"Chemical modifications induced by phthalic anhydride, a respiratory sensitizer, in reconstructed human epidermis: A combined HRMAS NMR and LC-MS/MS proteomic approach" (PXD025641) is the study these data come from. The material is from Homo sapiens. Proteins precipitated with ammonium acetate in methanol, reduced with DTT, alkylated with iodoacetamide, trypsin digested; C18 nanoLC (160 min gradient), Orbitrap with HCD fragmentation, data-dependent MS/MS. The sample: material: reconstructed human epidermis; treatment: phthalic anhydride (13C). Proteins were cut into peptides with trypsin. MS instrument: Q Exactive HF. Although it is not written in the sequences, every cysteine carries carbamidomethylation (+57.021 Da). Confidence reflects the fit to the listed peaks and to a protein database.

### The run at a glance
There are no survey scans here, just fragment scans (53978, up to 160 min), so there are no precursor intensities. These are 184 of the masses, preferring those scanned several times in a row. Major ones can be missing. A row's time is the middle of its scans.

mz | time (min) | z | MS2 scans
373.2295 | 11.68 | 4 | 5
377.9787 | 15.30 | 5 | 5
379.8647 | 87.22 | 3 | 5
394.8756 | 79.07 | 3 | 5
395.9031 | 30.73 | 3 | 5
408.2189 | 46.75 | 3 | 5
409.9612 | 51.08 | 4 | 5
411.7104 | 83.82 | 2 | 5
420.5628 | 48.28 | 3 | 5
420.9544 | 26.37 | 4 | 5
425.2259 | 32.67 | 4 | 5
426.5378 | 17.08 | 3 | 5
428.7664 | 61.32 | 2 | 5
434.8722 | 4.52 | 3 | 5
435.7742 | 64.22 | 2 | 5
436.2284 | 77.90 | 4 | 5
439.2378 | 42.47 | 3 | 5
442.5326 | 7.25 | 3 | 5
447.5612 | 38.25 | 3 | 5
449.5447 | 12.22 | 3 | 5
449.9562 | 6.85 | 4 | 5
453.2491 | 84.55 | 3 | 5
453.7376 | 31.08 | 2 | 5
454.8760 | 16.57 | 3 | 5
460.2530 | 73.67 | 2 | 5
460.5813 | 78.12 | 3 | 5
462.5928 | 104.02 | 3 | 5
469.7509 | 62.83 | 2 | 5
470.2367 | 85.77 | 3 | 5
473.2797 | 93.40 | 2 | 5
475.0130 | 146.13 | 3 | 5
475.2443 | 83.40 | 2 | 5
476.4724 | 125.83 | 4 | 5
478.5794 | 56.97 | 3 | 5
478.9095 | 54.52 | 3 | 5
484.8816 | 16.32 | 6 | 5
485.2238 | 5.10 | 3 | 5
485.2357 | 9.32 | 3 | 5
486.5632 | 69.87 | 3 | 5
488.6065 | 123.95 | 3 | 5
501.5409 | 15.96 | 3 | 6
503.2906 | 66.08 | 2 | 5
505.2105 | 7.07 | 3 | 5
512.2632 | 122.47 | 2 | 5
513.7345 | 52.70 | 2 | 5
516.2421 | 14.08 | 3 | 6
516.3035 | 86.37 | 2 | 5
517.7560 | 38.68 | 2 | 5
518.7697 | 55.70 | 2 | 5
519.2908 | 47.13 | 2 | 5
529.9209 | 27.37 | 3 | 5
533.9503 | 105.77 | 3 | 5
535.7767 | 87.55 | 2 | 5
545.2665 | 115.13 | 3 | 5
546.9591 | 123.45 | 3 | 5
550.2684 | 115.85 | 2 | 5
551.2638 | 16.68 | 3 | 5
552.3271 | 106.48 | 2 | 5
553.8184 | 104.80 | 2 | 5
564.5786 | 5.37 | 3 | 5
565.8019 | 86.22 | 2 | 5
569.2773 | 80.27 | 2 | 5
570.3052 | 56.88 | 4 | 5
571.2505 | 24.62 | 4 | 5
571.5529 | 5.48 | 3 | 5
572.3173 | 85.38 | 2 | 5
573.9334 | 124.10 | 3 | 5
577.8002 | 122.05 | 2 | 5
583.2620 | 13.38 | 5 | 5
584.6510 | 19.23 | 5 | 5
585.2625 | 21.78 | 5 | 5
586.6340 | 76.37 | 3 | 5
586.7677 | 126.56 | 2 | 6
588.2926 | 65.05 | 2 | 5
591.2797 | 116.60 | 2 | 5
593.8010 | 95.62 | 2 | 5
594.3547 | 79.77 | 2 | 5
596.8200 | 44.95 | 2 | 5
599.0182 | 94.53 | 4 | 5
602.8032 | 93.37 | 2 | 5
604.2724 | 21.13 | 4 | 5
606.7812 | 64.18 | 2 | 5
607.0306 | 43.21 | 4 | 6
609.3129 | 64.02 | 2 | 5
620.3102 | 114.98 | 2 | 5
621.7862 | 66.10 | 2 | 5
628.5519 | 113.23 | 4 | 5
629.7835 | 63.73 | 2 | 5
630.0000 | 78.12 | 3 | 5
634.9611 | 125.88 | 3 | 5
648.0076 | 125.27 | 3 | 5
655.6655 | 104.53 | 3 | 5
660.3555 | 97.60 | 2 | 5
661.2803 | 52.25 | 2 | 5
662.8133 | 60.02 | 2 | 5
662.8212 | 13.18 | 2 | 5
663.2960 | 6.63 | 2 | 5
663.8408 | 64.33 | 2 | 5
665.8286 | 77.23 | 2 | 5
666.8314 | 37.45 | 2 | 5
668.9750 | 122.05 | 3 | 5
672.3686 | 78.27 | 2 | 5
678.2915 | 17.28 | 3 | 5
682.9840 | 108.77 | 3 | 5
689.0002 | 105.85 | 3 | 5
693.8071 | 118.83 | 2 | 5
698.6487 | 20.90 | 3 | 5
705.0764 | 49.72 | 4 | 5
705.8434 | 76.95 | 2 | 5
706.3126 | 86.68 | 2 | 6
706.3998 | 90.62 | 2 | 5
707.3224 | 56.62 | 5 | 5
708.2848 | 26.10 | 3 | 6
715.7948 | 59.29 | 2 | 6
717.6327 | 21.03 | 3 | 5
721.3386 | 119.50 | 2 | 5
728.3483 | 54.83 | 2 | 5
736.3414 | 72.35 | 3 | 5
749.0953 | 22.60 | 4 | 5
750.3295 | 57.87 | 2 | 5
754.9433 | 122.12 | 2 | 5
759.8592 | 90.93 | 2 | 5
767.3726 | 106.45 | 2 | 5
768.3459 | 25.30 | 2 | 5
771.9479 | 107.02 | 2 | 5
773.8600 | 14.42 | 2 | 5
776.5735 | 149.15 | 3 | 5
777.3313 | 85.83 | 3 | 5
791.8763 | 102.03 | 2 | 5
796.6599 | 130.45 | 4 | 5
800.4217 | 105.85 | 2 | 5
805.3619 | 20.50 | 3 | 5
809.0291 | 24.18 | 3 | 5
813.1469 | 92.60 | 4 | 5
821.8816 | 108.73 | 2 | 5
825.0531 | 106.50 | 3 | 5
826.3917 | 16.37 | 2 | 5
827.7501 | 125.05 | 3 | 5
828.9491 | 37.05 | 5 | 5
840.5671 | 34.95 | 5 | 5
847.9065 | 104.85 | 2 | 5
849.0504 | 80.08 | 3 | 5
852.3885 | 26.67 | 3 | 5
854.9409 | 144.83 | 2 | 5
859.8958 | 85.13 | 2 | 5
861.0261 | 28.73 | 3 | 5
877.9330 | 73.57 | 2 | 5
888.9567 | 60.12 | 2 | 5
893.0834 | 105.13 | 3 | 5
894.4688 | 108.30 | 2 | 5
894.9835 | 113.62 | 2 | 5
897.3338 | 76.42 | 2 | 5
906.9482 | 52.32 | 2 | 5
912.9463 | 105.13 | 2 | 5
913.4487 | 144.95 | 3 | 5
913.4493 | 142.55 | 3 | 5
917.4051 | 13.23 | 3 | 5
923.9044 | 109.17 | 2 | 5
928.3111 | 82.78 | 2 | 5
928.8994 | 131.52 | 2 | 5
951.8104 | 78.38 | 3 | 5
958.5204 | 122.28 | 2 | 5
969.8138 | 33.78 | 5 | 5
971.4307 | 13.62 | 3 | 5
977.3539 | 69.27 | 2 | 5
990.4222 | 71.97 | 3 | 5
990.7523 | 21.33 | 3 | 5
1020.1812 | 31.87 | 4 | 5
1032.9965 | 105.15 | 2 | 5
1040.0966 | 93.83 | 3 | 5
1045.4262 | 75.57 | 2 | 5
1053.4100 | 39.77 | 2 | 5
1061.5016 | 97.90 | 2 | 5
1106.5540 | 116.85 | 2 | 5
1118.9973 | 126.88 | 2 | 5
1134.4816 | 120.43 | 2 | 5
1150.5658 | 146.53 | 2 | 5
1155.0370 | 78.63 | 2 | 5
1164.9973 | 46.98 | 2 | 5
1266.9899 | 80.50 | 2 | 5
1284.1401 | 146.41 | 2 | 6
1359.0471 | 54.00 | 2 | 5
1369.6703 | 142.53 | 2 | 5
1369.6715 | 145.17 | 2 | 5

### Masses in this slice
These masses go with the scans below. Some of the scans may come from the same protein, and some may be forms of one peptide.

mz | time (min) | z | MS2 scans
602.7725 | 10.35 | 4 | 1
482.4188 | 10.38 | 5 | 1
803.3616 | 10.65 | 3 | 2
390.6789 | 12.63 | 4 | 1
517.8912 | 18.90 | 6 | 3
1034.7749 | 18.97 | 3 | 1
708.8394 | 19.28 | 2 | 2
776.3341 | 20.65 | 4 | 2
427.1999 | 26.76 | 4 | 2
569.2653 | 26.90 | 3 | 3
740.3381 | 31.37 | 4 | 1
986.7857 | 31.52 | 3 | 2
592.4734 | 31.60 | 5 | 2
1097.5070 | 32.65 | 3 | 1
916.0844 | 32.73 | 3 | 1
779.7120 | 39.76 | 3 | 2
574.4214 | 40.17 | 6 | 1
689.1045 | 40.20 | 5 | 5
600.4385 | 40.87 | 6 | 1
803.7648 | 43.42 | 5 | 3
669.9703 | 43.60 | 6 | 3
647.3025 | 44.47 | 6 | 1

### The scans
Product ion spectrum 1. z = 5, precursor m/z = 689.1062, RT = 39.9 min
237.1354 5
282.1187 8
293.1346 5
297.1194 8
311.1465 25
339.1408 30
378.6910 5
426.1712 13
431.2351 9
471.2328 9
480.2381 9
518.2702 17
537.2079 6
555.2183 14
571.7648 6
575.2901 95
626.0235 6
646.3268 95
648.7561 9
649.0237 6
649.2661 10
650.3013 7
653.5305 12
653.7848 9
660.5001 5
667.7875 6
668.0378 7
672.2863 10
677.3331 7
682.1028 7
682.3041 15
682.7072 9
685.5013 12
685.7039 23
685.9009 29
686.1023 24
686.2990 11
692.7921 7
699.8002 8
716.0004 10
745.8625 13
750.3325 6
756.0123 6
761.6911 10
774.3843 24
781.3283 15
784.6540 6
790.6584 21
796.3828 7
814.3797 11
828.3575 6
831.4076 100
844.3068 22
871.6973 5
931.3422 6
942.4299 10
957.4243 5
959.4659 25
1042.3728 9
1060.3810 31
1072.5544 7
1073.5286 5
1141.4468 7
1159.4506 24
What each peak is:
- VH internal, 237.1354
- SGH internal, 282.1187
- a4, 311.1465
- b4, 339.1408
- y7-H2O++, 378.6910
- b5, 426.1712
- y3, 431.2351
- y9-H2O++, 471.2328
- y9++, 480.2381
- y4, 518.2702
- b6-H2O, 537.2079
- b6, 555.2183
- y5, 575.2901
- y6, 646.3268
- b13++, 648.7561
- y13++, 677.3331
- p-H2O^5, 685.5013
- p-NH3^5, 685.7039
- p-NH3^5 iso1, 685.9009
- p-NH3^5 iso2, 686.1023
- p-NH3^5 iso3, 686.2990
- y20+++, 716.0004
- y14++, 745.8625
- y21+++, 761.6911
- y7, 774.3843
- b23+++, 790.6584
- y15++, 796.3828
- y8-NH3, 814.3797
- b24+++, 828.3575
- y8, 831.4076
- b9, 844.3068
- b10, 931.3422
- y9-NH3, 942.4299
- y9, 959.4659
- b11-H2O, 1042.3728
- b11, 1060.3810
- y10, 1072.5544
- b12-H2O, 1141.4468
- b12, 1159.4506
Proposed sequence: GSGHSESSDSEVHSWGSHTHSGHIQGQAGSQQR (confidence 99%)

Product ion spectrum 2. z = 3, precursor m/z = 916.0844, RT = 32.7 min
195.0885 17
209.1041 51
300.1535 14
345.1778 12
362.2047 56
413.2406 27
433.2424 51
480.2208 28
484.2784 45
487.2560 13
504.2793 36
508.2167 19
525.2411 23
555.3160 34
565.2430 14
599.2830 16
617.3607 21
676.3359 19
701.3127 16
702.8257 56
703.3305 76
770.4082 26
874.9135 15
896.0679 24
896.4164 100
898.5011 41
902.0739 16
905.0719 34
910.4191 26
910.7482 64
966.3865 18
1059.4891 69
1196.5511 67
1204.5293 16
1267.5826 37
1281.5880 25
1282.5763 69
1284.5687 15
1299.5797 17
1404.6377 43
What each peak is:
- b5-NH3, 508.2167
- b5, 525.2411
- b6-NH3, 565.2430
- y6, 676.3359
- y12++, 702.8257
- y12++ iso1, 703.3305
- y8, 896.4164
- b10-NH3, 966.3865
- y9, 1059.4891
- y10, 1196.5511
- y11, 1267.5826
- y12, 1404.6377
Proposed sequence: QGTTHGQTGDTTRHAHYGYGQSTQR isolated at M+1 (confidence 60%); QGTTHGQ[+0.9840]TGDTTRHAHYGYGQSTQR (confidence 20%); Q[+0.9840]GTTHGQTGDTTRHAHYGYGQSTQR (confidence 10%)
Deamidation and a 13C precursor both add about 1 Da.

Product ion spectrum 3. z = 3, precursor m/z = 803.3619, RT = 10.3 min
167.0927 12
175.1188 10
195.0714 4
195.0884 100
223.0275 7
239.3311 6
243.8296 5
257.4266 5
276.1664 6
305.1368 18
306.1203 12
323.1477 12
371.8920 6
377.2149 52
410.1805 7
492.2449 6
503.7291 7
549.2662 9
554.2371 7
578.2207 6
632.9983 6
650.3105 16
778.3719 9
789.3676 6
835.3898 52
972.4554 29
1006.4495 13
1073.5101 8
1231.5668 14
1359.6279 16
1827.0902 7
What each peak is:
- a2, 167.0927
- y1, 175.1188
- b2, 195.0884
- y2, 276.1664
- b3-H2O, 305.1368
- b3-NH3, 306.1203
- b3, 323.1477
- y3, 377.2149
- b4, 410.1805
- y4, 492.2449
- y5, 549.2662
- b6, 554.2371
- y6, 650.3105
- y7, 778.3719
- y8, 835.3898
- y9, 972.4554
- y10, 1073.5101
- y12, 1231.5668
Proposed sequence: HGQSGSSGHGRQ[+0.9840]GTTHGQTGDTTR (confidence 50%); HGQSGSSGHGRQGTTHGQTGDTTR isolated at M+1 (confidence 40%)
Deamidation and a 13C precursor both add about 1 Da.

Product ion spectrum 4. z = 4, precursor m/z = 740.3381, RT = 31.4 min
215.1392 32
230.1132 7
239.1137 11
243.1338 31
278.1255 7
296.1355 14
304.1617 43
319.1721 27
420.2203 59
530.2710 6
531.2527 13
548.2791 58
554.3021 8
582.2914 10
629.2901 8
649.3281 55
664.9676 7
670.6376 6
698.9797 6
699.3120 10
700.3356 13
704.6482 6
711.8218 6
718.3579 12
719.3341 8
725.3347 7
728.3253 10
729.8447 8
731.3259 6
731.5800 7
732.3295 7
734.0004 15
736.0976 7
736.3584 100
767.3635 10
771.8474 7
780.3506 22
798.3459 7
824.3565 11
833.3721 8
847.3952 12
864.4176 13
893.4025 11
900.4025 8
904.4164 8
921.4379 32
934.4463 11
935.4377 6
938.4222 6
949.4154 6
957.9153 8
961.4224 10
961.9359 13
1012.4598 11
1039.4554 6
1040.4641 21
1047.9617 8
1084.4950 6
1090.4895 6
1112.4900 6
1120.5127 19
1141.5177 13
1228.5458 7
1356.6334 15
What each peak is:
- a2, 215.1392
- QT internal, 230.1132
- TH internal, 239.1137
- b2, 243.1338
- THG-H2O internal, 278.1255
- THG internal, 296.1355
- y3, 319.1721
- y4, 420.2203
- y5-H2O, 530.2710
- y5-NH3, 531.2527
- y5, 548.2791
- b5, 582.2914
- y6, 649.3281
- b20+++, 698.9797
- b20+++ iso1, 699.3120
- y14++, 711.8218
- y7-NH3, 719.3341
- y21+++, 731.3259
- y7, 736.3584
- b7, 767.3635
- y15++, 780.3506
- y8-NH3, 847.3952
- y8, 864.4176
- b17-H2O++, 900.4025
- y9-NH3, 904.4164
- y9, 921.4379
- b20-NH3++, 1039.4554
- b10, 1040.4641
- b20++, 1047.9617
- y10, 1084.4950
- b11, 1141.5177
- y12, 1228.5458
Proposed sequence: LETTHGQTGDTTR[+0.9840]HGHSGYGQSTQTGSR (confidence 85%)

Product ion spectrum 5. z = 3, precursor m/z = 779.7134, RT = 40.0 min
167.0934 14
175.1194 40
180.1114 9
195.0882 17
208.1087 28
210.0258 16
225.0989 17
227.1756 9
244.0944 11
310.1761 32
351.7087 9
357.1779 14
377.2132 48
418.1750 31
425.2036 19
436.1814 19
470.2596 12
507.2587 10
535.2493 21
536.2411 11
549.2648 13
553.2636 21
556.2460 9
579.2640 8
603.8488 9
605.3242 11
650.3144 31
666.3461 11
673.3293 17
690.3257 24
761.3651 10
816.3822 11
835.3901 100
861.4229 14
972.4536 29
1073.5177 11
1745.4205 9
What each peak is:
- HG-CO internal, 167.0934
- y1, 175.1194
- HG internal, 195.0882
- b2-H2O, 208.1087
- y3, 377.2132
- y5, 549.2648
- b6-NH3, 553.2636
- y11-NH3++, 579.2640
- y6, 650.3144
- b7-NH3, 690.3257
- y8, 835.3901
- y9, 972.4536
- y10, 1073.5177
Proposed sequence: QPGSTVHGRLETTHGQTGDTTR isolated at M+1 (confidence 85%)

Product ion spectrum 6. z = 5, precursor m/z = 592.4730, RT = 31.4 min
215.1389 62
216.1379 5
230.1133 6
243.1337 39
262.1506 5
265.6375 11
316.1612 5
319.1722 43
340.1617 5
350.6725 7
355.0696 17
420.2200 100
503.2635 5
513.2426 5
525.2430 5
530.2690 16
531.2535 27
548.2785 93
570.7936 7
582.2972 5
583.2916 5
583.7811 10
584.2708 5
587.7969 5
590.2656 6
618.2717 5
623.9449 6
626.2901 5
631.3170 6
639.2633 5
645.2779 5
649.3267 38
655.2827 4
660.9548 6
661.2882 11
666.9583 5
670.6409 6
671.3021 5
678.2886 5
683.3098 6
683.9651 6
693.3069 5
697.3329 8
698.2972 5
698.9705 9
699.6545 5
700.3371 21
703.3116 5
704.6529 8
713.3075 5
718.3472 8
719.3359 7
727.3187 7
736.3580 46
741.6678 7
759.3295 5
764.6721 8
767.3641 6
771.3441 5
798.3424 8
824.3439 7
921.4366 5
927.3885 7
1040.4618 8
What each peak is:
- a2, 215.1389
- QT internal, 230.1133
- b2, 243.1337
- y2, 262.1506
- y5-H2O++, 265.6375
- y6-H2O++, 316.1612
- y3, 319.1722
- TTH internal, 340.1617
- y4, 420.2200
- y5-H2O, 530.2690
- y5-NH3, 531.2535
- y5, 548.2785
- y6-H2O, 631.3170
- y6, 649.3267
- y13++, 683.3098
- y14-NH3++, 703.3116
- y7-H2O, 718.3472
- y7-NH3, 719.3359
- y7, 736.3580
- b7, 767.3641
- y15-H2O++, 771.3441
- y9, 921.4366
- b10, 1040.4618
Proposed sequence: LETTHGQTGDTTRHGHSGYGQSTQTGSR isolated at M+1 (confidence 45%); LETTHGQTGDTTR[+0.9840]HGHSGYGQSTQTGSR (confidence 35%)
Deamidation and a 13C precursor both add about 1 Da.

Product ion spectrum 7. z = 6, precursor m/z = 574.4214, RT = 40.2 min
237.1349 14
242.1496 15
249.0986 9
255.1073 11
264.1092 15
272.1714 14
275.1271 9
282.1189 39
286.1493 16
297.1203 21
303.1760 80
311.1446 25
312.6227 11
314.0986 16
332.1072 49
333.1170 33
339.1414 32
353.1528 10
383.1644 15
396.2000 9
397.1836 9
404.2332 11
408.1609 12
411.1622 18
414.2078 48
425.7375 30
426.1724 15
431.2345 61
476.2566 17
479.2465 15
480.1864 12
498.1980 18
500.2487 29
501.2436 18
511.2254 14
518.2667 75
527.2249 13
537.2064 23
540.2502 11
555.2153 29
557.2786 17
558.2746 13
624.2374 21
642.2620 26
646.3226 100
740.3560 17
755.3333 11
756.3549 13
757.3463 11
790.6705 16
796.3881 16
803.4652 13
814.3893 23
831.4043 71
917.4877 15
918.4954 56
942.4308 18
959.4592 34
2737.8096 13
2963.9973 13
Same neutral mass as scan 1, at another charge and at about the same time. The peaks in common include that scan's b5, b6, y3, y4, y6, y8, y9 and y15++.
What each peak is:
- VH internal, 237.1349
- IQ internal, 242.1496
- SGH-H2O internal, 264.1092
- SGH internal, 282.1189
- y2-NH3, 286.1493
- y2, 303.1760
- a4, 311.1446
- b7-H2O++, 312.6227
- DSE-H2O internal, 314.0986
- DSE internal, 332.1072
- b4, 339.1414
- GSHT internal, 383.1644
- b5-H2O, 408.1609
- GHSE internal, 411.1622
- y3-NH3, 414.2078
- b5, 426.1724
- y3, 431.2345
- y4-H2O, 500.2487
- y4-NH3, 501.2436
- y4, 518.2667
- b6-H2O, 537.2064
- b6, 555.2153
- y5-H2O, 557.2786
- b7-H2O, 624.2374
- y6, 646.3226
- y7-NH3, 757.3463
- y15++, 796.3881
- y8-NH3, 814.3893
- y8, 831.4043
- y9-NH3, 942.4308
- y9, 959.4592
Proposed sequence: GSGHSESSDSEVHSWGSHTHSGHIQGQAGSQQR (confidence 90%)

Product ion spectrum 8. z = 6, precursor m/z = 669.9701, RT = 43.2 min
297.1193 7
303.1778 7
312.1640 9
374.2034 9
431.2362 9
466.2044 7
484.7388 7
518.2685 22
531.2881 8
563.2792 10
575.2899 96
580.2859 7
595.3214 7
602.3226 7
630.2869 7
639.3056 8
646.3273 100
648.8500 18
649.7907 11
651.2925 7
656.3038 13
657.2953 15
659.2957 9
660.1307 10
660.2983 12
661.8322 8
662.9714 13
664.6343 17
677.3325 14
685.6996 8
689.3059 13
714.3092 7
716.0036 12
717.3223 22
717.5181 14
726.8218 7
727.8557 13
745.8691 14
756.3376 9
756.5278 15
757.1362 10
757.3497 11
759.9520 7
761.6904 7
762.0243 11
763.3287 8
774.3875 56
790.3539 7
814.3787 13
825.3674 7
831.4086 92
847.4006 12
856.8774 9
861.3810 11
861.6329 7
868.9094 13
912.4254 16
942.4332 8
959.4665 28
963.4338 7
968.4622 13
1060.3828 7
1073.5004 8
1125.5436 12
What each peak is:
- y2, 303.1778
- y3, 431.2362
- y4, 518.2685
- y5, 575.2899
- y6, 646.3273
- y13++, 677.3325
- y20+++, 716.0036
- y14++, 745.8691
- y21+++, 761.6904
- y21+++ iso1, 762.0243
- y7, 774.3875
- y8-NH3, 814.3787
- y8, 831.4086
- b17-H2O++, 856.8774
- y9-NH3, 942.4332
- y9, 959.4665
- y20++, 1073.5004
Proposed sequence: TTGRRGSGHSESSDSEVHSWGSHTHSGHIQGQAGSQQR isolated at M+2 (confidence 90%)

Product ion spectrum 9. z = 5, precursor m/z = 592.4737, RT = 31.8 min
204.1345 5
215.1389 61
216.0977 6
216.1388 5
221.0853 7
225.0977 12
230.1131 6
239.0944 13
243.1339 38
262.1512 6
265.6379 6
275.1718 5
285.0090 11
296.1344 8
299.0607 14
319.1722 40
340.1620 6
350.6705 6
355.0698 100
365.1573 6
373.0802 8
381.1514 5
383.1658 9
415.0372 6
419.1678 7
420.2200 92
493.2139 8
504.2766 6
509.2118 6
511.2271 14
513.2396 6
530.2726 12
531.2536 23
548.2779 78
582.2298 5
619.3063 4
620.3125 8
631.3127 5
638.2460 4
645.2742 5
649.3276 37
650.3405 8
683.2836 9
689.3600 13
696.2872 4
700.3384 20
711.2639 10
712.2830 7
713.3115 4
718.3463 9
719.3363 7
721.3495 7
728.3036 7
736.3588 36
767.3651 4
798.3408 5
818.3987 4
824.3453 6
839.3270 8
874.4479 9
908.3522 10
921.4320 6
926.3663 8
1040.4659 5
What each peak is:
- a2, 215.1389
- QS internal, 216.0977
- HS internal, 225.0977
- QT internal, 230.1131
- b2, 243.1339
- y2, 262.1512
- y5-H2O++, 265.6379
- THG internal, 296.1344
- y3, 319.1722
- TTH internal, 340.1620
- y4, 420.2200
- y5-H2O, 530.2726
- y5-NH3, 531.2536
- y5, 548.2779
- y6-H2O, 631.3127
- y6, 649.3276
- y7-H2O, 718.3463
- y7-NH3, 719.3363
- y7, 736.3588
- b7, 767.3651
- y9, 921.4320
- b10, 1040.4659
Proposed sequence: LETTHGQTGDTTRHGHSGYGQSTQTGSR isolated at M+1 (confidence 50%); LETTHGQTGDTTR[+0.9840]HGHSGYGQSTQTGSR (confidence 35%)

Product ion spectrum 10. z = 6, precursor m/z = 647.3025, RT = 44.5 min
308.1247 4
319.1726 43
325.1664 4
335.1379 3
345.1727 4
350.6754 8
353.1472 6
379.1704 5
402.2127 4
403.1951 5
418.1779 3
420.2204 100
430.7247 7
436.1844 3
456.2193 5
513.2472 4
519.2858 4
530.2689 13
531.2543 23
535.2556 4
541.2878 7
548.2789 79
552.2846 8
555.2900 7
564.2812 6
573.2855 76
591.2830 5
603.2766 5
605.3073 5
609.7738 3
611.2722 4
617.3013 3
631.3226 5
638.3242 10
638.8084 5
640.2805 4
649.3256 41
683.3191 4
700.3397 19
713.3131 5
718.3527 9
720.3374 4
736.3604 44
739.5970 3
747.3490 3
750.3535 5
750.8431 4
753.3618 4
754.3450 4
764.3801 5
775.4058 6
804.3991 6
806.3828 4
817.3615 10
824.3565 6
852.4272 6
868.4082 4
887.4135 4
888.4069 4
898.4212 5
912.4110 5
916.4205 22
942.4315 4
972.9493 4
What each peak is:
- SGY internal, 308.1247
- y3, 319.1726
- y6++, 325.1664
- b7-H2O++, 345.1727
- b4-NH3, 353.1472
- y4-H2O, 402.2127
- y4-NH3, 403.1951
- y4, 420.2204
- YGQS internal, 436.1844
- y5-H2O, 530.2689
- y5-NH3, 531.2543
- y5, 548.2789
- b6-H2O, 552.2846
- b11-NH3++, 573.2855
- y6-H2O, 631.3226
- y6, 649.3256
- y13++, 683.3191
- y7-H2O, 718.3527
- y7, 736.3604
- b8-NH3, 747.3490
Proposed sequence: QPGSTVHGRLETTHGQTGDTTRHGHSGYGQSTQTGSR isolated at M+2 (confidence 20%); QPGSTVHGRLETTHGQ[+0.9840]TGDTTRHGHSGYGQSTQTGSR isolated at M+1 (confidence 15%); Q[+0.9840]PGSTVHGRLETTHGQTGDTTRHGHSGYGQSTQTGSR isolated at M+1 (confidence 10%); QPGSTVHGRLETTHGQTGDTTRHGHSGYGQ[+0.9840]STQTGSR isolated at M+1 (confidence 10%)
Deamidation and a 13C precursor both add about 1 Da.

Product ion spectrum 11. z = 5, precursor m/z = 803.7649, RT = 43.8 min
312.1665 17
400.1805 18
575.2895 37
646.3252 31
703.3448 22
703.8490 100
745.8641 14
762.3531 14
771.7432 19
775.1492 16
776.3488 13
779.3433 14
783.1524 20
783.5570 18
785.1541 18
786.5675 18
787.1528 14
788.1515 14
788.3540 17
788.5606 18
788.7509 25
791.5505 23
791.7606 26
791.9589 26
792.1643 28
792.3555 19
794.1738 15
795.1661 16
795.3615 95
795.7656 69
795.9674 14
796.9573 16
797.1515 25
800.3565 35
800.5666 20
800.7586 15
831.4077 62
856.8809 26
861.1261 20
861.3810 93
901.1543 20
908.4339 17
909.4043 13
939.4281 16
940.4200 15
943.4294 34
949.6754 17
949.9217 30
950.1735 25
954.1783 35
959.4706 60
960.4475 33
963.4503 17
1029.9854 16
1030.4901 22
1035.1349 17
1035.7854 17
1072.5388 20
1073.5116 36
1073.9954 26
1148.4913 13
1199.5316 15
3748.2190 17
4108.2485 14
What each peak is:
- y5, 575.2895
- y6, 646.3252
- y14++, 745.8641
- y8, 831.4077
- b17-H2O++, 856.8809
- y17++, 908.4339
- y9, 959.4706
- y19++, 1029.9854
- y19++ iso1, 1030.4901
- y29+++, 1035.1349
- y10, 1072.5388
- y20++, 1073.5116
Proposed sequence: TTGRRGSGHSESSDSEVHSWGSHTHSGHIQGQAGSQQR isolated at M+2 (confidence 90%)

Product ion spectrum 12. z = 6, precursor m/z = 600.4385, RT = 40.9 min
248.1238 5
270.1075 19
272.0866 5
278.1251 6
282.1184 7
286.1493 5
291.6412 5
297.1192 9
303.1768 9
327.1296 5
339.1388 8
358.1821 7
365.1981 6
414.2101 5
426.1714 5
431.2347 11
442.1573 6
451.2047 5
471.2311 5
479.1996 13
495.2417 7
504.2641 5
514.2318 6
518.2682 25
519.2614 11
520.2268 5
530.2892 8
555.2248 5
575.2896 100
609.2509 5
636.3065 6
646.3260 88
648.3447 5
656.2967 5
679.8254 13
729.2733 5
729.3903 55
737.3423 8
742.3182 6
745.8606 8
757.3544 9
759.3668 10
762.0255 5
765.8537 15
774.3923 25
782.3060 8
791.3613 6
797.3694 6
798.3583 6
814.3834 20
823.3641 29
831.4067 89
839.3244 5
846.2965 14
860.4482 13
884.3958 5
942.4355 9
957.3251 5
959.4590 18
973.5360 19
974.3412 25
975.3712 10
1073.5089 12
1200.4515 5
Compared with scan 1, the neutral mass is about 156.09 Da heavier. The peaks in common include that scan's y3, y4, y5, y6, y7, y8, y9 and y14++. Shifted by that mass: that scan's b4 to 495.2417 (b5 here).
What each peak is:
- b5++, 248.1238
- SGH internal, 282.1184
- y2-NH3, 286.1493
- b6++, 291.6412
- y2, 303.1768
- GSGH internal, 339.1388
- b4, 358.1821
- y3-NH3, 414.2101
- y3, 431.2347
- y9-H2O++, 471.2311
- b5, 495.2417
- y4, 518.2682
- y5, 575.2896
- y6, 646.3260
- y14-NH3++, 737.3423
- y14++, 745.8606
- y7-NH3, 757.3544
- y7, 774.3923
- b8, 798.3583
- y8-NH3, 814.3834
- y8, 831.4067
- y9-NH3, 942.4355
- y9, 959.4590
- y20++, 1073.5089
Proposed sequence: RGSGHSESSDSEVHSWGSHTHSGHIQGQAGSQQR (confidence 90%)

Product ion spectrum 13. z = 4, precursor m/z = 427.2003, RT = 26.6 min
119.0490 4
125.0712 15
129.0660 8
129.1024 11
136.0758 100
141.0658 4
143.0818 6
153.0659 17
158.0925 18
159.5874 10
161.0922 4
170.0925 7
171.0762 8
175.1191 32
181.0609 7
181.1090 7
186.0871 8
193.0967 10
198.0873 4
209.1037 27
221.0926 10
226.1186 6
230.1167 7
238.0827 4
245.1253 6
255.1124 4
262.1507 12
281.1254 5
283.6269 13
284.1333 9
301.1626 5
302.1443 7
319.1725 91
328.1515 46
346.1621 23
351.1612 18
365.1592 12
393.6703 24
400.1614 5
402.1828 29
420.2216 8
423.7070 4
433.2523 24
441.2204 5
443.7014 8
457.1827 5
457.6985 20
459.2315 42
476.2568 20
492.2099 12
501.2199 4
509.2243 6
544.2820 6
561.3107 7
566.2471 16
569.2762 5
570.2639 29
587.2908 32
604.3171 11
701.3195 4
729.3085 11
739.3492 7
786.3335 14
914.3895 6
What each peak is:
- immonium Y, 136.0758
- y1-NH3, 158.0925
- y1, 175.1191
- a2, 181.1090
- GQ internal, 186.0871
- YG-CO internal, 193.0967
- b2, 209.1037
- YG internal, 221.0926
- y2-NH3, 245.1253
- y2, 262.1507
- b5++, 283.6269
- y3-H2O, 301.1626
- y3-NH3, 302.1443
- y3, 319.1725
- b3-H2O, 328.1515
- b3, 346.1621
- b6++, 365.1592
- b7++, 393.6703
- b8++, 457.6985
- b9-H2O++, 492.2099
- b9++, 501.2199
- b4, 509.2243
- b5, 566.2471
- y5-NH3, 587.2908
- y5, 604.3171
- a6, 701.3195
- b6, 729.3085
- b7, 786.3335
- b8, 914.3895
Proposed sequence: HAHYGYGQSTQ[+0.9840]RGSR (confidence 90%)

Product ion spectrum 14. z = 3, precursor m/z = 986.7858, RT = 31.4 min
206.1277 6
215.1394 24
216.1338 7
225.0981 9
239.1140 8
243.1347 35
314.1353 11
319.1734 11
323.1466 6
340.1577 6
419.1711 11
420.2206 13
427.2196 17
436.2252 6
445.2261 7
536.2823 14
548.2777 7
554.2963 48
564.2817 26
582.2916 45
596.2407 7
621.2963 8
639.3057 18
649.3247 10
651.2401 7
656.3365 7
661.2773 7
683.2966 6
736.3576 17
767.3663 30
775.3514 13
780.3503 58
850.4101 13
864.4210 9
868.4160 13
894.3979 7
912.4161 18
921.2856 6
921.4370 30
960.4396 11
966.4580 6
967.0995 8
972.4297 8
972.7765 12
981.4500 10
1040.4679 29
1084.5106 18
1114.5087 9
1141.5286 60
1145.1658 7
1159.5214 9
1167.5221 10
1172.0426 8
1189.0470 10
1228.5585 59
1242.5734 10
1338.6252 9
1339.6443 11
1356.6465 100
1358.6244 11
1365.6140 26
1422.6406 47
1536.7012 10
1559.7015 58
What each peak is:
- a2, 215.1394
- HS internal, 225.0981
- TH internal, 239.1140
- b2, 243.1347
- y3, 319.1734
- HGQ internal, 323.1466
- y4, 420.2206
- b4-H2O, 427.2196
- b4, 445.2261
- y5, 548.2777
- a5, 554.2963
- b5-H2O, 564.2817
- b5, 582.2916
- b6-H2O, 621.2963
- b6, 639.3057
- y6, 649.3247
- y7, 736.3576
- b7, 767.3663
- y15++, 780.3503
- b8-H2O, 850.4101
- y8, 864.4210
- b8, 868.4160
- y9, 921.4370
- b10, 1040.4679
- y10, 1084.5106
- b11, 1141.5286
- y12, 1228.5585
- b12, 1242.5734
- y13, 1365.6140
- y14, 1422.6406
- y15, 1559.7015
Proposed sequence: LETTHGQTGDTTRHGHSGYGQSTQTGSR isolated at M+1 (confidence 99%)

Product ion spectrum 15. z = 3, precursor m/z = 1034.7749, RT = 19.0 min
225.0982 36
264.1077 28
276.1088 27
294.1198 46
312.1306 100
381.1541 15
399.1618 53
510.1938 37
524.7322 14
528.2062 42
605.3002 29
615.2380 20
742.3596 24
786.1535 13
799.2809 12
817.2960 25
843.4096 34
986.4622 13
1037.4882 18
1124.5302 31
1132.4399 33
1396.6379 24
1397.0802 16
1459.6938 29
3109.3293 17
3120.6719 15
What each peak is:
- SH internal, 225.0982
- b3-H2O, 294.1198
- b3, 312.1306
- b4-H2O, 381.1541
- b4, 399.1618
- b5-H2O, 510.1938
- b5, 528.2062
- y6, 605.3002
- b6, 615.2380
- y7, 742.3596
- b8-H2O, 799.2809
- b8, 817.2960
- y8, 843.4096
- y10, 1037.4882
- y11, 1124.5302
- b11, 1132.4399
Proposed sequence: SSHSESSDSEVHSEASPTHSGHTHSQAGSR (confidence 90%)

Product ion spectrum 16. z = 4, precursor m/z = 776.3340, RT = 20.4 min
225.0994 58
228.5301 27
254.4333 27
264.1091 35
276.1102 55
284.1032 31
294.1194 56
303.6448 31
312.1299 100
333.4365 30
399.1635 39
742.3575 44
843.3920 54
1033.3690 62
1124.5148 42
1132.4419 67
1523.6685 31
Same neutral mass as scan 15, in a different charge state. Recurring here: that scan's b3, b4, b11, y7, y8 and y11.
What each peak is:
- SH internal, 225.0994
- b3-H2O, 294.1194
- b3, 312.1299
- b4, 399.1635
- y7, 742.3575
- y8, 843.3920
- b10, 1033.3690
- y11, 1124.5148
- b11, 1132.4419
Proposed sequence: SSHSESSDSEVHSEASPTHSGHTHSQAGSR (confidence 60%)

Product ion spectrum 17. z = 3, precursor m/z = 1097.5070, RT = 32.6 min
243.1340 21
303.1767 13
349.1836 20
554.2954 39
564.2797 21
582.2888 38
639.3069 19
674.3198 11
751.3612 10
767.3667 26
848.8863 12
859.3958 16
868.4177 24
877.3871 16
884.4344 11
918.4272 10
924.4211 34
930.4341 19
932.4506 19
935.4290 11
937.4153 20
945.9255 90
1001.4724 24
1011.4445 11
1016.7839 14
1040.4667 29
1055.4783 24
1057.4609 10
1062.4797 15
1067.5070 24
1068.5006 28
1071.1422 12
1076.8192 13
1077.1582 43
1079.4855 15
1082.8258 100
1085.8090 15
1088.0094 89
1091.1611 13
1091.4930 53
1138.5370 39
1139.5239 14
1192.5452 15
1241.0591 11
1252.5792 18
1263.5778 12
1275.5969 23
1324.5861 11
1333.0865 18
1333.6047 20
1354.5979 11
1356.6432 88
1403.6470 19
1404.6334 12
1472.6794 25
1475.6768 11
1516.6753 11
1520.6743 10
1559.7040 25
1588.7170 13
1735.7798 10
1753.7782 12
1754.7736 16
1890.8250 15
What each peak is:
- b2, 243.1340
- y3, 349.1836
- a5, 554.2954
- b5-H2O, 564.2797
- b5, 582.2888
- b6, 639.3069
- b7, 767.3667
- y16++, 848.8863
- b8, 868.4177
- y17++, 877.3871
- y18++, 945.9255
- b10, 1040.4667
- y10, 1067.5070
- p-NH3+++, 1091.1611
- p-NH3+++ iso1, 1091.4930
- y12, 1252.5792
- y14, 1472.6794
- y15, 1559.7040
- y17-H2O, 1735.7798
- y17, 1753.7782
- y17 iso1, 1754.7736
- y18, 1890.8250
Proposed sequence: LETTHGQTGDTTRHGHSGYGQSTQ[+0.9840]TGSRSSR isolated at M+2 (confidence 70%); LETTHGQTGDTTRHGHSGYGQ[+0.9840]STQTGSRSSR isolated at M+2 (confidence 20%)

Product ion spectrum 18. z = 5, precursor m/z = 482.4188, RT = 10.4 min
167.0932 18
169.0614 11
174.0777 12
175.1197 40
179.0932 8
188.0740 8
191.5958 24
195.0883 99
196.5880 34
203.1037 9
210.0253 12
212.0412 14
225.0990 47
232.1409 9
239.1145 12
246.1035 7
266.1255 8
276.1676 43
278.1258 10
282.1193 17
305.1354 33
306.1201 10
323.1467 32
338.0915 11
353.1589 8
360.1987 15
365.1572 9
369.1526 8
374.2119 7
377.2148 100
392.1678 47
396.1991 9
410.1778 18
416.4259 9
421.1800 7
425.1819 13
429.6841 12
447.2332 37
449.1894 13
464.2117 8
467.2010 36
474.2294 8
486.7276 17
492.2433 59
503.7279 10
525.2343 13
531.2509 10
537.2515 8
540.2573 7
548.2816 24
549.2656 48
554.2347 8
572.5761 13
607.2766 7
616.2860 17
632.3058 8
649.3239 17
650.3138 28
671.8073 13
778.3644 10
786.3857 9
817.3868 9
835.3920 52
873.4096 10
What each peak is:
- a2, 167.0932
- y1, 175.1197
- b2, 195.0883
- b4-H2O++, 196.5880
- TT internal, 203.1037
- b5-H2O++, 225.0990
- TH internal, 239.1145
- y5-H2O++, 266.1255
- y2, 276.1676
- SGH internal, 282.1193
- b3-H2O, 305.1354
- b3-NH3, 306.1201
- b3, 323.1467
- SSGH internal, 369.1526
- y3, 377.2148
- b4-H2O, 392.1678
- b4, 410.1778
- b5-H2O, 449.1894
- b5, 467.2010
- y4-H2O, 474.2294
- y9++, 486.7276
- y4, 492.2433
- b16+++, 525.2343
- y5-H2O, 531.2509
- y10++, 537.2515
- y5, 549.2656
- b6, 554.2347
- y12-H2O++, 607.2766
- y12++, 616.2860
- y6-H2O, 632.3058
- y6, 650.3138
- y13-H2O++, 671.8073
- y7, 778.3644
- y8-H2O, 817.3868
- y8, 835.3920
Proposed sequence: HGQSGSSGHGRQ[+0.9840]GTTHGQTGDTTR (confidence 75%); HGQSGSSGHGRQGTTHGQTGDTTR isolated at M+1 (confidence 15%)
Deamidation and a 13C precursor both add about 1 Da.

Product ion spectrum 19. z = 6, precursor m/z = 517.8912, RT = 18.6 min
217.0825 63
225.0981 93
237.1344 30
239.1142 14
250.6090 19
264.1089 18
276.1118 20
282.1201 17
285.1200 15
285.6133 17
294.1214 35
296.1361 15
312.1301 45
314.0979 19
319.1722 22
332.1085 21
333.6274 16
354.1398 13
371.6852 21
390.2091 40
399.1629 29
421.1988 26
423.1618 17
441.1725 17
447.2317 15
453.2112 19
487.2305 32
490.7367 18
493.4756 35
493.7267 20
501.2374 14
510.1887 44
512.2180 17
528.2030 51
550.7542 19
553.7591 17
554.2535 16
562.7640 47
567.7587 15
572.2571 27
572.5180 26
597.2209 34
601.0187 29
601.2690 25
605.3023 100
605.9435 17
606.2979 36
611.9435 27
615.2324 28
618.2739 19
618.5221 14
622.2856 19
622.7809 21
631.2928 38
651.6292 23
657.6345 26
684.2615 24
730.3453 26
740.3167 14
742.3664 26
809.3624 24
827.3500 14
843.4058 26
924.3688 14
Same neutral mass as scan 15, at another charge and at about the same time. Shared peaks include that scan's b3, b4, b5, b6, y6, y7 and y8.
What each peak is:
- SE internal, 217.0825
- SH internal, 225.0981
- VH internal, 237.1344
- TH internal, 239.1142
- HSG-H2O internal, 264.1089
- HSG internal, 282.1201
- b3-H2O, 294.1214
- GHT internal, 296.1361
- b3, 312.1301
- DSE-H2O internal, 314.0979
- y3, 319.1722
- DSE internal, 332.1085
- HSE internal, 354.1398
- y7++, 371.6852
- y4, 390.2091
- b4, 399.1629
- y12+++, 421.1988
- SHSE internal, 441.1725
- SEVH internal, 453.2112
- y14+++, 487.2305
- y9++, 490.7367
- y5-NH3, 501.2374
- b5-H2O, 510.1887
- b5, 528.2030
- y11-H2O++, 553.7591
- y11-NH3++, 554.2535
- y11++, 562.7640
- b6-H2O, 597.2209
- y6, 605.3023
- y18+++, 611.9435
- b6, 615.2324
- y12-H2O++, 622.2856
- y12-NH3++, 622.7809
- y12++, 631.2928
- y19+++, 657.6345
- b7-H2O, 684.2615
- y14++, 730.3453
- y7, 742.3664
- y16++, 809.3624
- y8, 843.4058
Proposed sequence: SSHSESSDSEVHSEASPTHSGHTHSQAGSR (confidence 99%)

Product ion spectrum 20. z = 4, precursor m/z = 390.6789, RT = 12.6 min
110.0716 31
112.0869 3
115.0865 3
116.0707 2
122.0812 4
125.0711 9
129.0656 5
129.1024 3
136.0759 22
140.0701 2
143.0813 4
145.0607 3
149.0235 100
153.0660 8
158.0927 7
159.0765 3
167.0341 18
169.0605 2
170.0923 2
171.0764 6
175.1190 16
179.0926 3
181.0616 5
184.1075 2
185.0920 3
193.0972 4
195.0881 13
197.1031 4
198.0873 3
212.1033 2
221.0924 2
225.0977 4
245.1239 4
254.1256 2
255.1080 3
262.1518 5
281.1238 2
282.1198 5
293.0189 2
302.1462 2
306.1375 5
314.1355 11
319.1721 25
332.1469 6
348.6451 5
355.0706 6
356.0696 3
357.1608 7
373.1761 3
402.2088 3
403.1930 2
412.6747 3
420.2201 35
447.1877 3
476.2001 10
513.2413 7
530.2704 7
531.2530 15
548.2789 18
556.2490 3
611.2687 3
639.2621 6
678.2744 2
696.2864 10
Compared with scan 4, this peptide measures about 1398.64 Da lighter. Recurring here: that scan's y3, y4 and y5. Shifted by that mass, divided by the ion's charge: that scan's b20++ to 348.6451 (b7++ here).
What each peak is:
- immonium H, 110.0716
- immonium R-NH3, 112.0869
- immonium Y, 136.0759
- SG internal, 145.0607
- y1-NH3, 158.0927
- TG internal, 159.0765
- y1, 175.1190
- GY-CO internal, 193.0972
- b2, 195.0881
- HS-CO internal, 197.1031
- GY internal, 221.0924
- HS internal, 225.0977
- y2-NH3, 245.1239
- y2, 262.1518
- GHS internal, 282.1198
- y3-NH3, 302.1462
- b3-H2O, 314.1355
- y3, 319.1721
- b3, 332.1469
- b7++, 348.6451
- y4-H2O, 402.2088
- y4-NH3, 403.1930
- b8++, 412.6747
- y4, 420.2201
- b9-H2O++, 447.1877
- b5, 476.2001
- y5-H2O, 530.2704
- y5-NH3, 531.2530
- y5, 548.2789
- a6, 611.2687
- b6, 639.2621
- b7-H2O, 678.2744
- b7, 696.2864
Proposed sequence: HGHSGYGQSTQTGSR (confidence 99%)

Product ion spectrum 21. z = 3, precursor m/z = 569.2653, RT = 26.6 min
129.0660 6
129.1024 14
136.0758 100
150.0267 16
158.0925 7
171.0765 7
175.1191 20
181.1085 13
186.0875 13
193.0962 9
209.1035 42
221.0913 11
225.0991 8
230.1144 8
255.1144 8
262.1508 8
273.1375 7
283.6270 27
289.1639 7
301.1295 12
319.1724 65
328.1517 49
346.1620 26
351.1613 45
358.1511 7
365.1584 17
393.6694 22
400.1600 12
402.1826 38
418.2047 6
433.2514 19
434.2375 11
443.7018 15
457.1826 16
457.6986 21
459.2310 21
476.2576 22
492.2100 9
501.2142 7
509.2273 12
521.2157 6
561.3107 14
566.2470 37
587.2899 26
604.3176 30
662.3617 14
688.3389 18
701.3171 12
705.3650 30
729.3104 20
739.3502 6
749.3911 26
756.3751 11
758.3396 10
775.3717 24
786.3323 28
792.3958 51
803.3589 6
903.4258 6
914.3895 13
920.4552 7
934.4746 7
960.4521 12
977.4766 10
Same neutral mass as scan 13, in a different charge state and at about the same time. A modification may sit on another residue here, which would move the fragments between the two sites. Shared peaks include scan 13's b7++, b8, b8++, b9++, y1, y2, y3 and y5.
What each peak is:
- immonium Y, 136.0758
- y1-NH3, 158.0925
- y1, 175.1191
- a2, 181.1085
- GQ internal, 186.0875
- YG-CO internal, 193.0962
- b2, 209.1035
- YG internal, 221.0913
- TQ internal, 230.1144
- b4++, 255.1144
- y2, 262.1508
- b5++, 283.6270
- HY internal, 301.1295
- y3, 319.1724
- b3-H2O, 328.1517
- b3, 346.1620
- HYG internal, 358.1511
- b6++, 365.1584
- b7++, 393.6694
- b8++, 457.6986
- y4-NH3, 459.2310
- y4, 476.2576
- b9-H2O++, 492.2100
- b9++, 501.2142
- b4, 509.2273
- HYGY internal, 521.2157
- b5, 566.2470
- y5-NH3, 587.2899
- y5, 604.3176
- y6-NH3, 688.3389
- a6, 701.3171
- y6, 705.3650
- b6, 729.3104
- a7, 758.3396
- y7-NH3, 775.3717
- b7, 786.3323
- y7, 792.3958
- y8-NH3, 903.4258
- b8, 914.3895
- y8, 920.4552
- y9-NH3, 960.4521
- y9, 977.4766
Proposed sequence: HAHYGYGQSTQR[+0.9840]GSR (confidence 90%)

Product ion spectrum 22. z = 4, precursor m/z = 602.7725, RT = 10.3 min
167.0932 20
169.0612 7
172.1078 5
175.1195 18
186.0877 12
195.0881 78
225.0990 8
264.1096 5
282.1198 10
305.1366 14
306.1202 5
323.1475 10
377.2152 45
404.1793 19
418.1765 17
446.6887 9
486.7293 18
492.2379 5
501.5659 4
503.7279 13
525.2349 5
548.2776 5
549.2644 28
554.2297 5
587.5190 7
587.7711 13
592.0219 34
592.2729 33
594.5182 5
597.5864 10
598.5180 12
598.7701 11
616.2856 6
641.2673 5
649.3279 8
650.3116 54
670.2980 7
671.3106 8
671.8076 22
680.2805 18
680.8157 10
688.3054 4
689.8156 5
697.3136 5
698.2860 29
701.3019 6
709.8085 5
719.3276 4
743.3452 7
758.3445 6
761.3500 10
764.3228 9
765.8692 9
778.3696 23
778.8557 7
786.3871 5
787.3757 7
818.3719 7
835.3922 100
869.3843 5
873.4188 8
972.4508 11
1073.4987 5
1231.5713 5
What each peak is:
- a2, 167.0932
- y1, 175.1195
- GQ internal, 186.0877
- b2, 195.0881
- b5-H2O++, 225.0990
- SGH-H2O internal, 264.1096
- SGH internal, 282.1198
- b3-H2O, 305.1366
- b3-NH3, 306.1202
- b3, 323.1475
- y3, 377.2152
- b9++, 418.1765
- b10++, 446.6887
- y9++, 486.7293
- y4, 492.2379
- b11++, 525.2349
- y5, 549.2644
- b6, 554.2297
- y11++, 587.7711
- p-NH3++++, 598.5180
- p-NH3++++ iso1, 598.7701
- y12++, 616.2856
- b7, 641.2673
- y6, 650.3116
- y13-H2O++, 671.3106
- y13-NH3++, 671.8076
- b8-H2O, 680.2805
- b8, 698.2860
- b15-H2O++, 709.8085
- y7-NH3, 761.3500
- y7, 778.3696
- y15-NH3++, 778.8557
- y15++, 787.3757
- y8-NH3, 818.3719
- y8, 835.3922
- y9, 972.4508
- y10, 1073.4987
- y12, 1231.5713
Proposed sequence: HGQSGSSGHGR[+0.9840]QGTTHGQTGDTTR (confidence 90%)

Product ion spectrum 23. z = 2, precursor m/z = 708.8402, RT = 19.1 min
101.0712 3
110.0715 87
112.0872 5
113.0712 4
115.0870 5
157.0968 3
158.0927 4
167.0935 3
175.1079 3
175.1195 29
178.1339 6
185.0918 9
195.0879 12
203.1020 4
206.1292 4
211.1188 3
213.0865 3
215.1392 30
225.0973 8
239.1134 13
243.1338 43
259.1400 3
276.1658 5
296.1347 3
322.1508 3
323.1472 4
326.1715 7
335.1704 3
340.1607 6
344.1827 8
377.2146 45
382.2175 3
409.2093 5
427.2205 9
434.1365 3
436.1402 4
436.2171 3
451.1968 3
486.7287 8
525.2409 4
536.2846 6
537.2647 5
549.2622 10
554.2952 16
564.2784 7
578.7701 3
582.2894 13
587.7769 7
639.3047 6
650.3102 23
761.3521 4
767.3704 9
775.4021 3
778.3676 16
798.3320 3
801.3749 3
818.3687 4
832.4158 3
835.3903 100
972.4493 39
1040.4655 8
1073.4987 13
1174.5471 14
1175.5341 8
Compared with scan 4, this peptide measures about 1541.66 Da lighter. The peaks in common include that scan's b2, b5, b7 and b10.
What each peak is:
- immonium Q, 101.0712
- immonium H, 110.0715
- immonium R-NH3, 112.0872
- y1-NH3, 158.0927
- HG-CO internal, 167.0935
- TT-CO internal, 175.1079
- y1, 175.1195
- TT-H2O internal, 185.0918
- HG internal, 195.0879
- TT internal, 203.1020
- TH-CO internal, 211.1188
- a2, 215.1392
- TH internal, 239.1134
- b2, 243.1338
- y2-NH3, 259.1400
- y2, 276.1658
- THG internal, 296.1347
- TTH-H2O internal, 322.1508
- HGQ internal, 323.1472
- b3-H2O, 326.1715
- TTH internal, 340.1607
- b3, 344.1827
- y3, 377.2146
- b4-H2O, 427.2205
- y9++, 486.7287
- y5, 549.2622
- a5, 554.2952
- b5-H2O, 564.2784
- y11-H2O++, 578.7701
- b5, 582.2894
- y11++, 587.7769
- b6, 639.3047
- y6, 650.3102
- b7, 767.3704
- y7, 778.3676
- y8-NH3, 818.3687
- y8, 835.3903
- y9, 972.4493
- b10, 1040.4655
- y10, 1073.4987
- y11, 1174.5471
Proposed sequence: LETTHGQTGDTTR (confidence 99%)

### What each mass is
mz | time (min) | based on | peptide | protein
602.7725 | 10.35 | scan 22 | HGQSGSSGHGR[+0.9840]QGTTHGQTGDTTR | FLG2
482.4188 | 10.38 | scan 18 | HGQSGSSGHGRQ[+0.9840]GTTHGQTGDTTR (uncertain) | FLG2
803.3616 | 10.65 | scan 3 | HGQSGSSGHGRQ[+0.9840]GTTHGQTGDTTR (uncertain) | FLG2
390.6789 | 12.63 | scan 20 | HGHSGYGQSTQTGSR | FLG2
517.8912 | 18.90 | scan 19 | SSHSESSDSEVHSEASPTHSGHTHSQAGSR | FLG2
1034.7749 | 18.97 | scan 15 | SSHSESSDSEVHSEASPTHSGHTHSQAGSR | FLG2
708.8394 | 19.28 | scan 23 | LETTHGQTGDTTR | FLG2
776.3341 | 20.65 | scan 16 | SSHSESSDSEVHSEASPTHSGHTHSQAGSR (uncertain) | FLG2, if the peptide is right
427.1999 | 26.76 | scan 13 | HAHYGYGQSTQ[+0.9840]RGSR | FLG2
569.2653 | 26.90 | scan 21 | HAHYGYGQSTQR[+0.9840]GSR | FLG2
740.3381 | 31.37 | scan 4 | LETTHGQTGDTTR[+0.9840]HGHSGYGQSTQTGSR | FLG2
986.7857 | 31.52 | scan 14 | LETTHGQTGDTTRHGHSGYGQSTQTGSR isolated at M+1 | FLG2
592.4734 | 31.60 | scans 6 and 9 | LETTHGQTGDTTRHGHSGYGQSTQTGSR isolated at M+1 (modification uncertain) | FLG2
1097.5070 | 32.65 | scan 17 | LETTHGQTGDTTRHGHSGYGQSTQ[+0.9840]TGSRSSR isolated at M+2 (uncertain) | FLG2
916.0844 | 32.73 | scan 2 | QGTTHGQTGDTTRHAHYGYGQSTQR isolated at M+1 (uncertain) | FLG2
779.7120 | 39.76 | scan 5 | QPGSTVHGRLETTHGQTGDTTR isolated at M+1 | FLG2
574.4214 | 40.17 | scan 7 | GSGHSESSDSEVHSWGSHTHSGHIQGQAGSQQR | FLG2
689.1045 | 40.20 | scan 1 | GSGHSESSDSEVHSWGSHTHSGHIQGQAGSQQR | FLG2
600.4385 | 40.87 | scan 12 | RGSGHSESSDSEVHSWGSHTHSGHIQGQAGSQQR | FLG2
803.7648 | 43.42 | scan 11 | TTGRRGSGHSESSDSEVHSWGSHTHSGHIQGQAGSQQR isolated at M+2 | FLG2
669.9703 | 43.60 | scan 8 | TTGRRGSGHSESSDSEVHSWGSHTHSGHIQGQAGSQQR isolated at M+2 | FLG2
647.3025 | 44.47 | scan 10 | QPGSTVHGRLETTHGQTGDTTRHGHSGYGQSTQTGSR isolated at M+2 (only a guess) | FLG2, if the peptide is right

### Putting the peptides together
- Scans 1, 2, 3, 4, 5, 6, 7, 8, 9, 11, 12, 13, 14, 15, 17, 18, 19, 20, 21, 22 and 23: 12 peptides of Filaggrin-2 (FLG2, Q5D862). These scans cover residues 2178-2324 of its 2391 residues. Scans 10 and 16 may belong here too.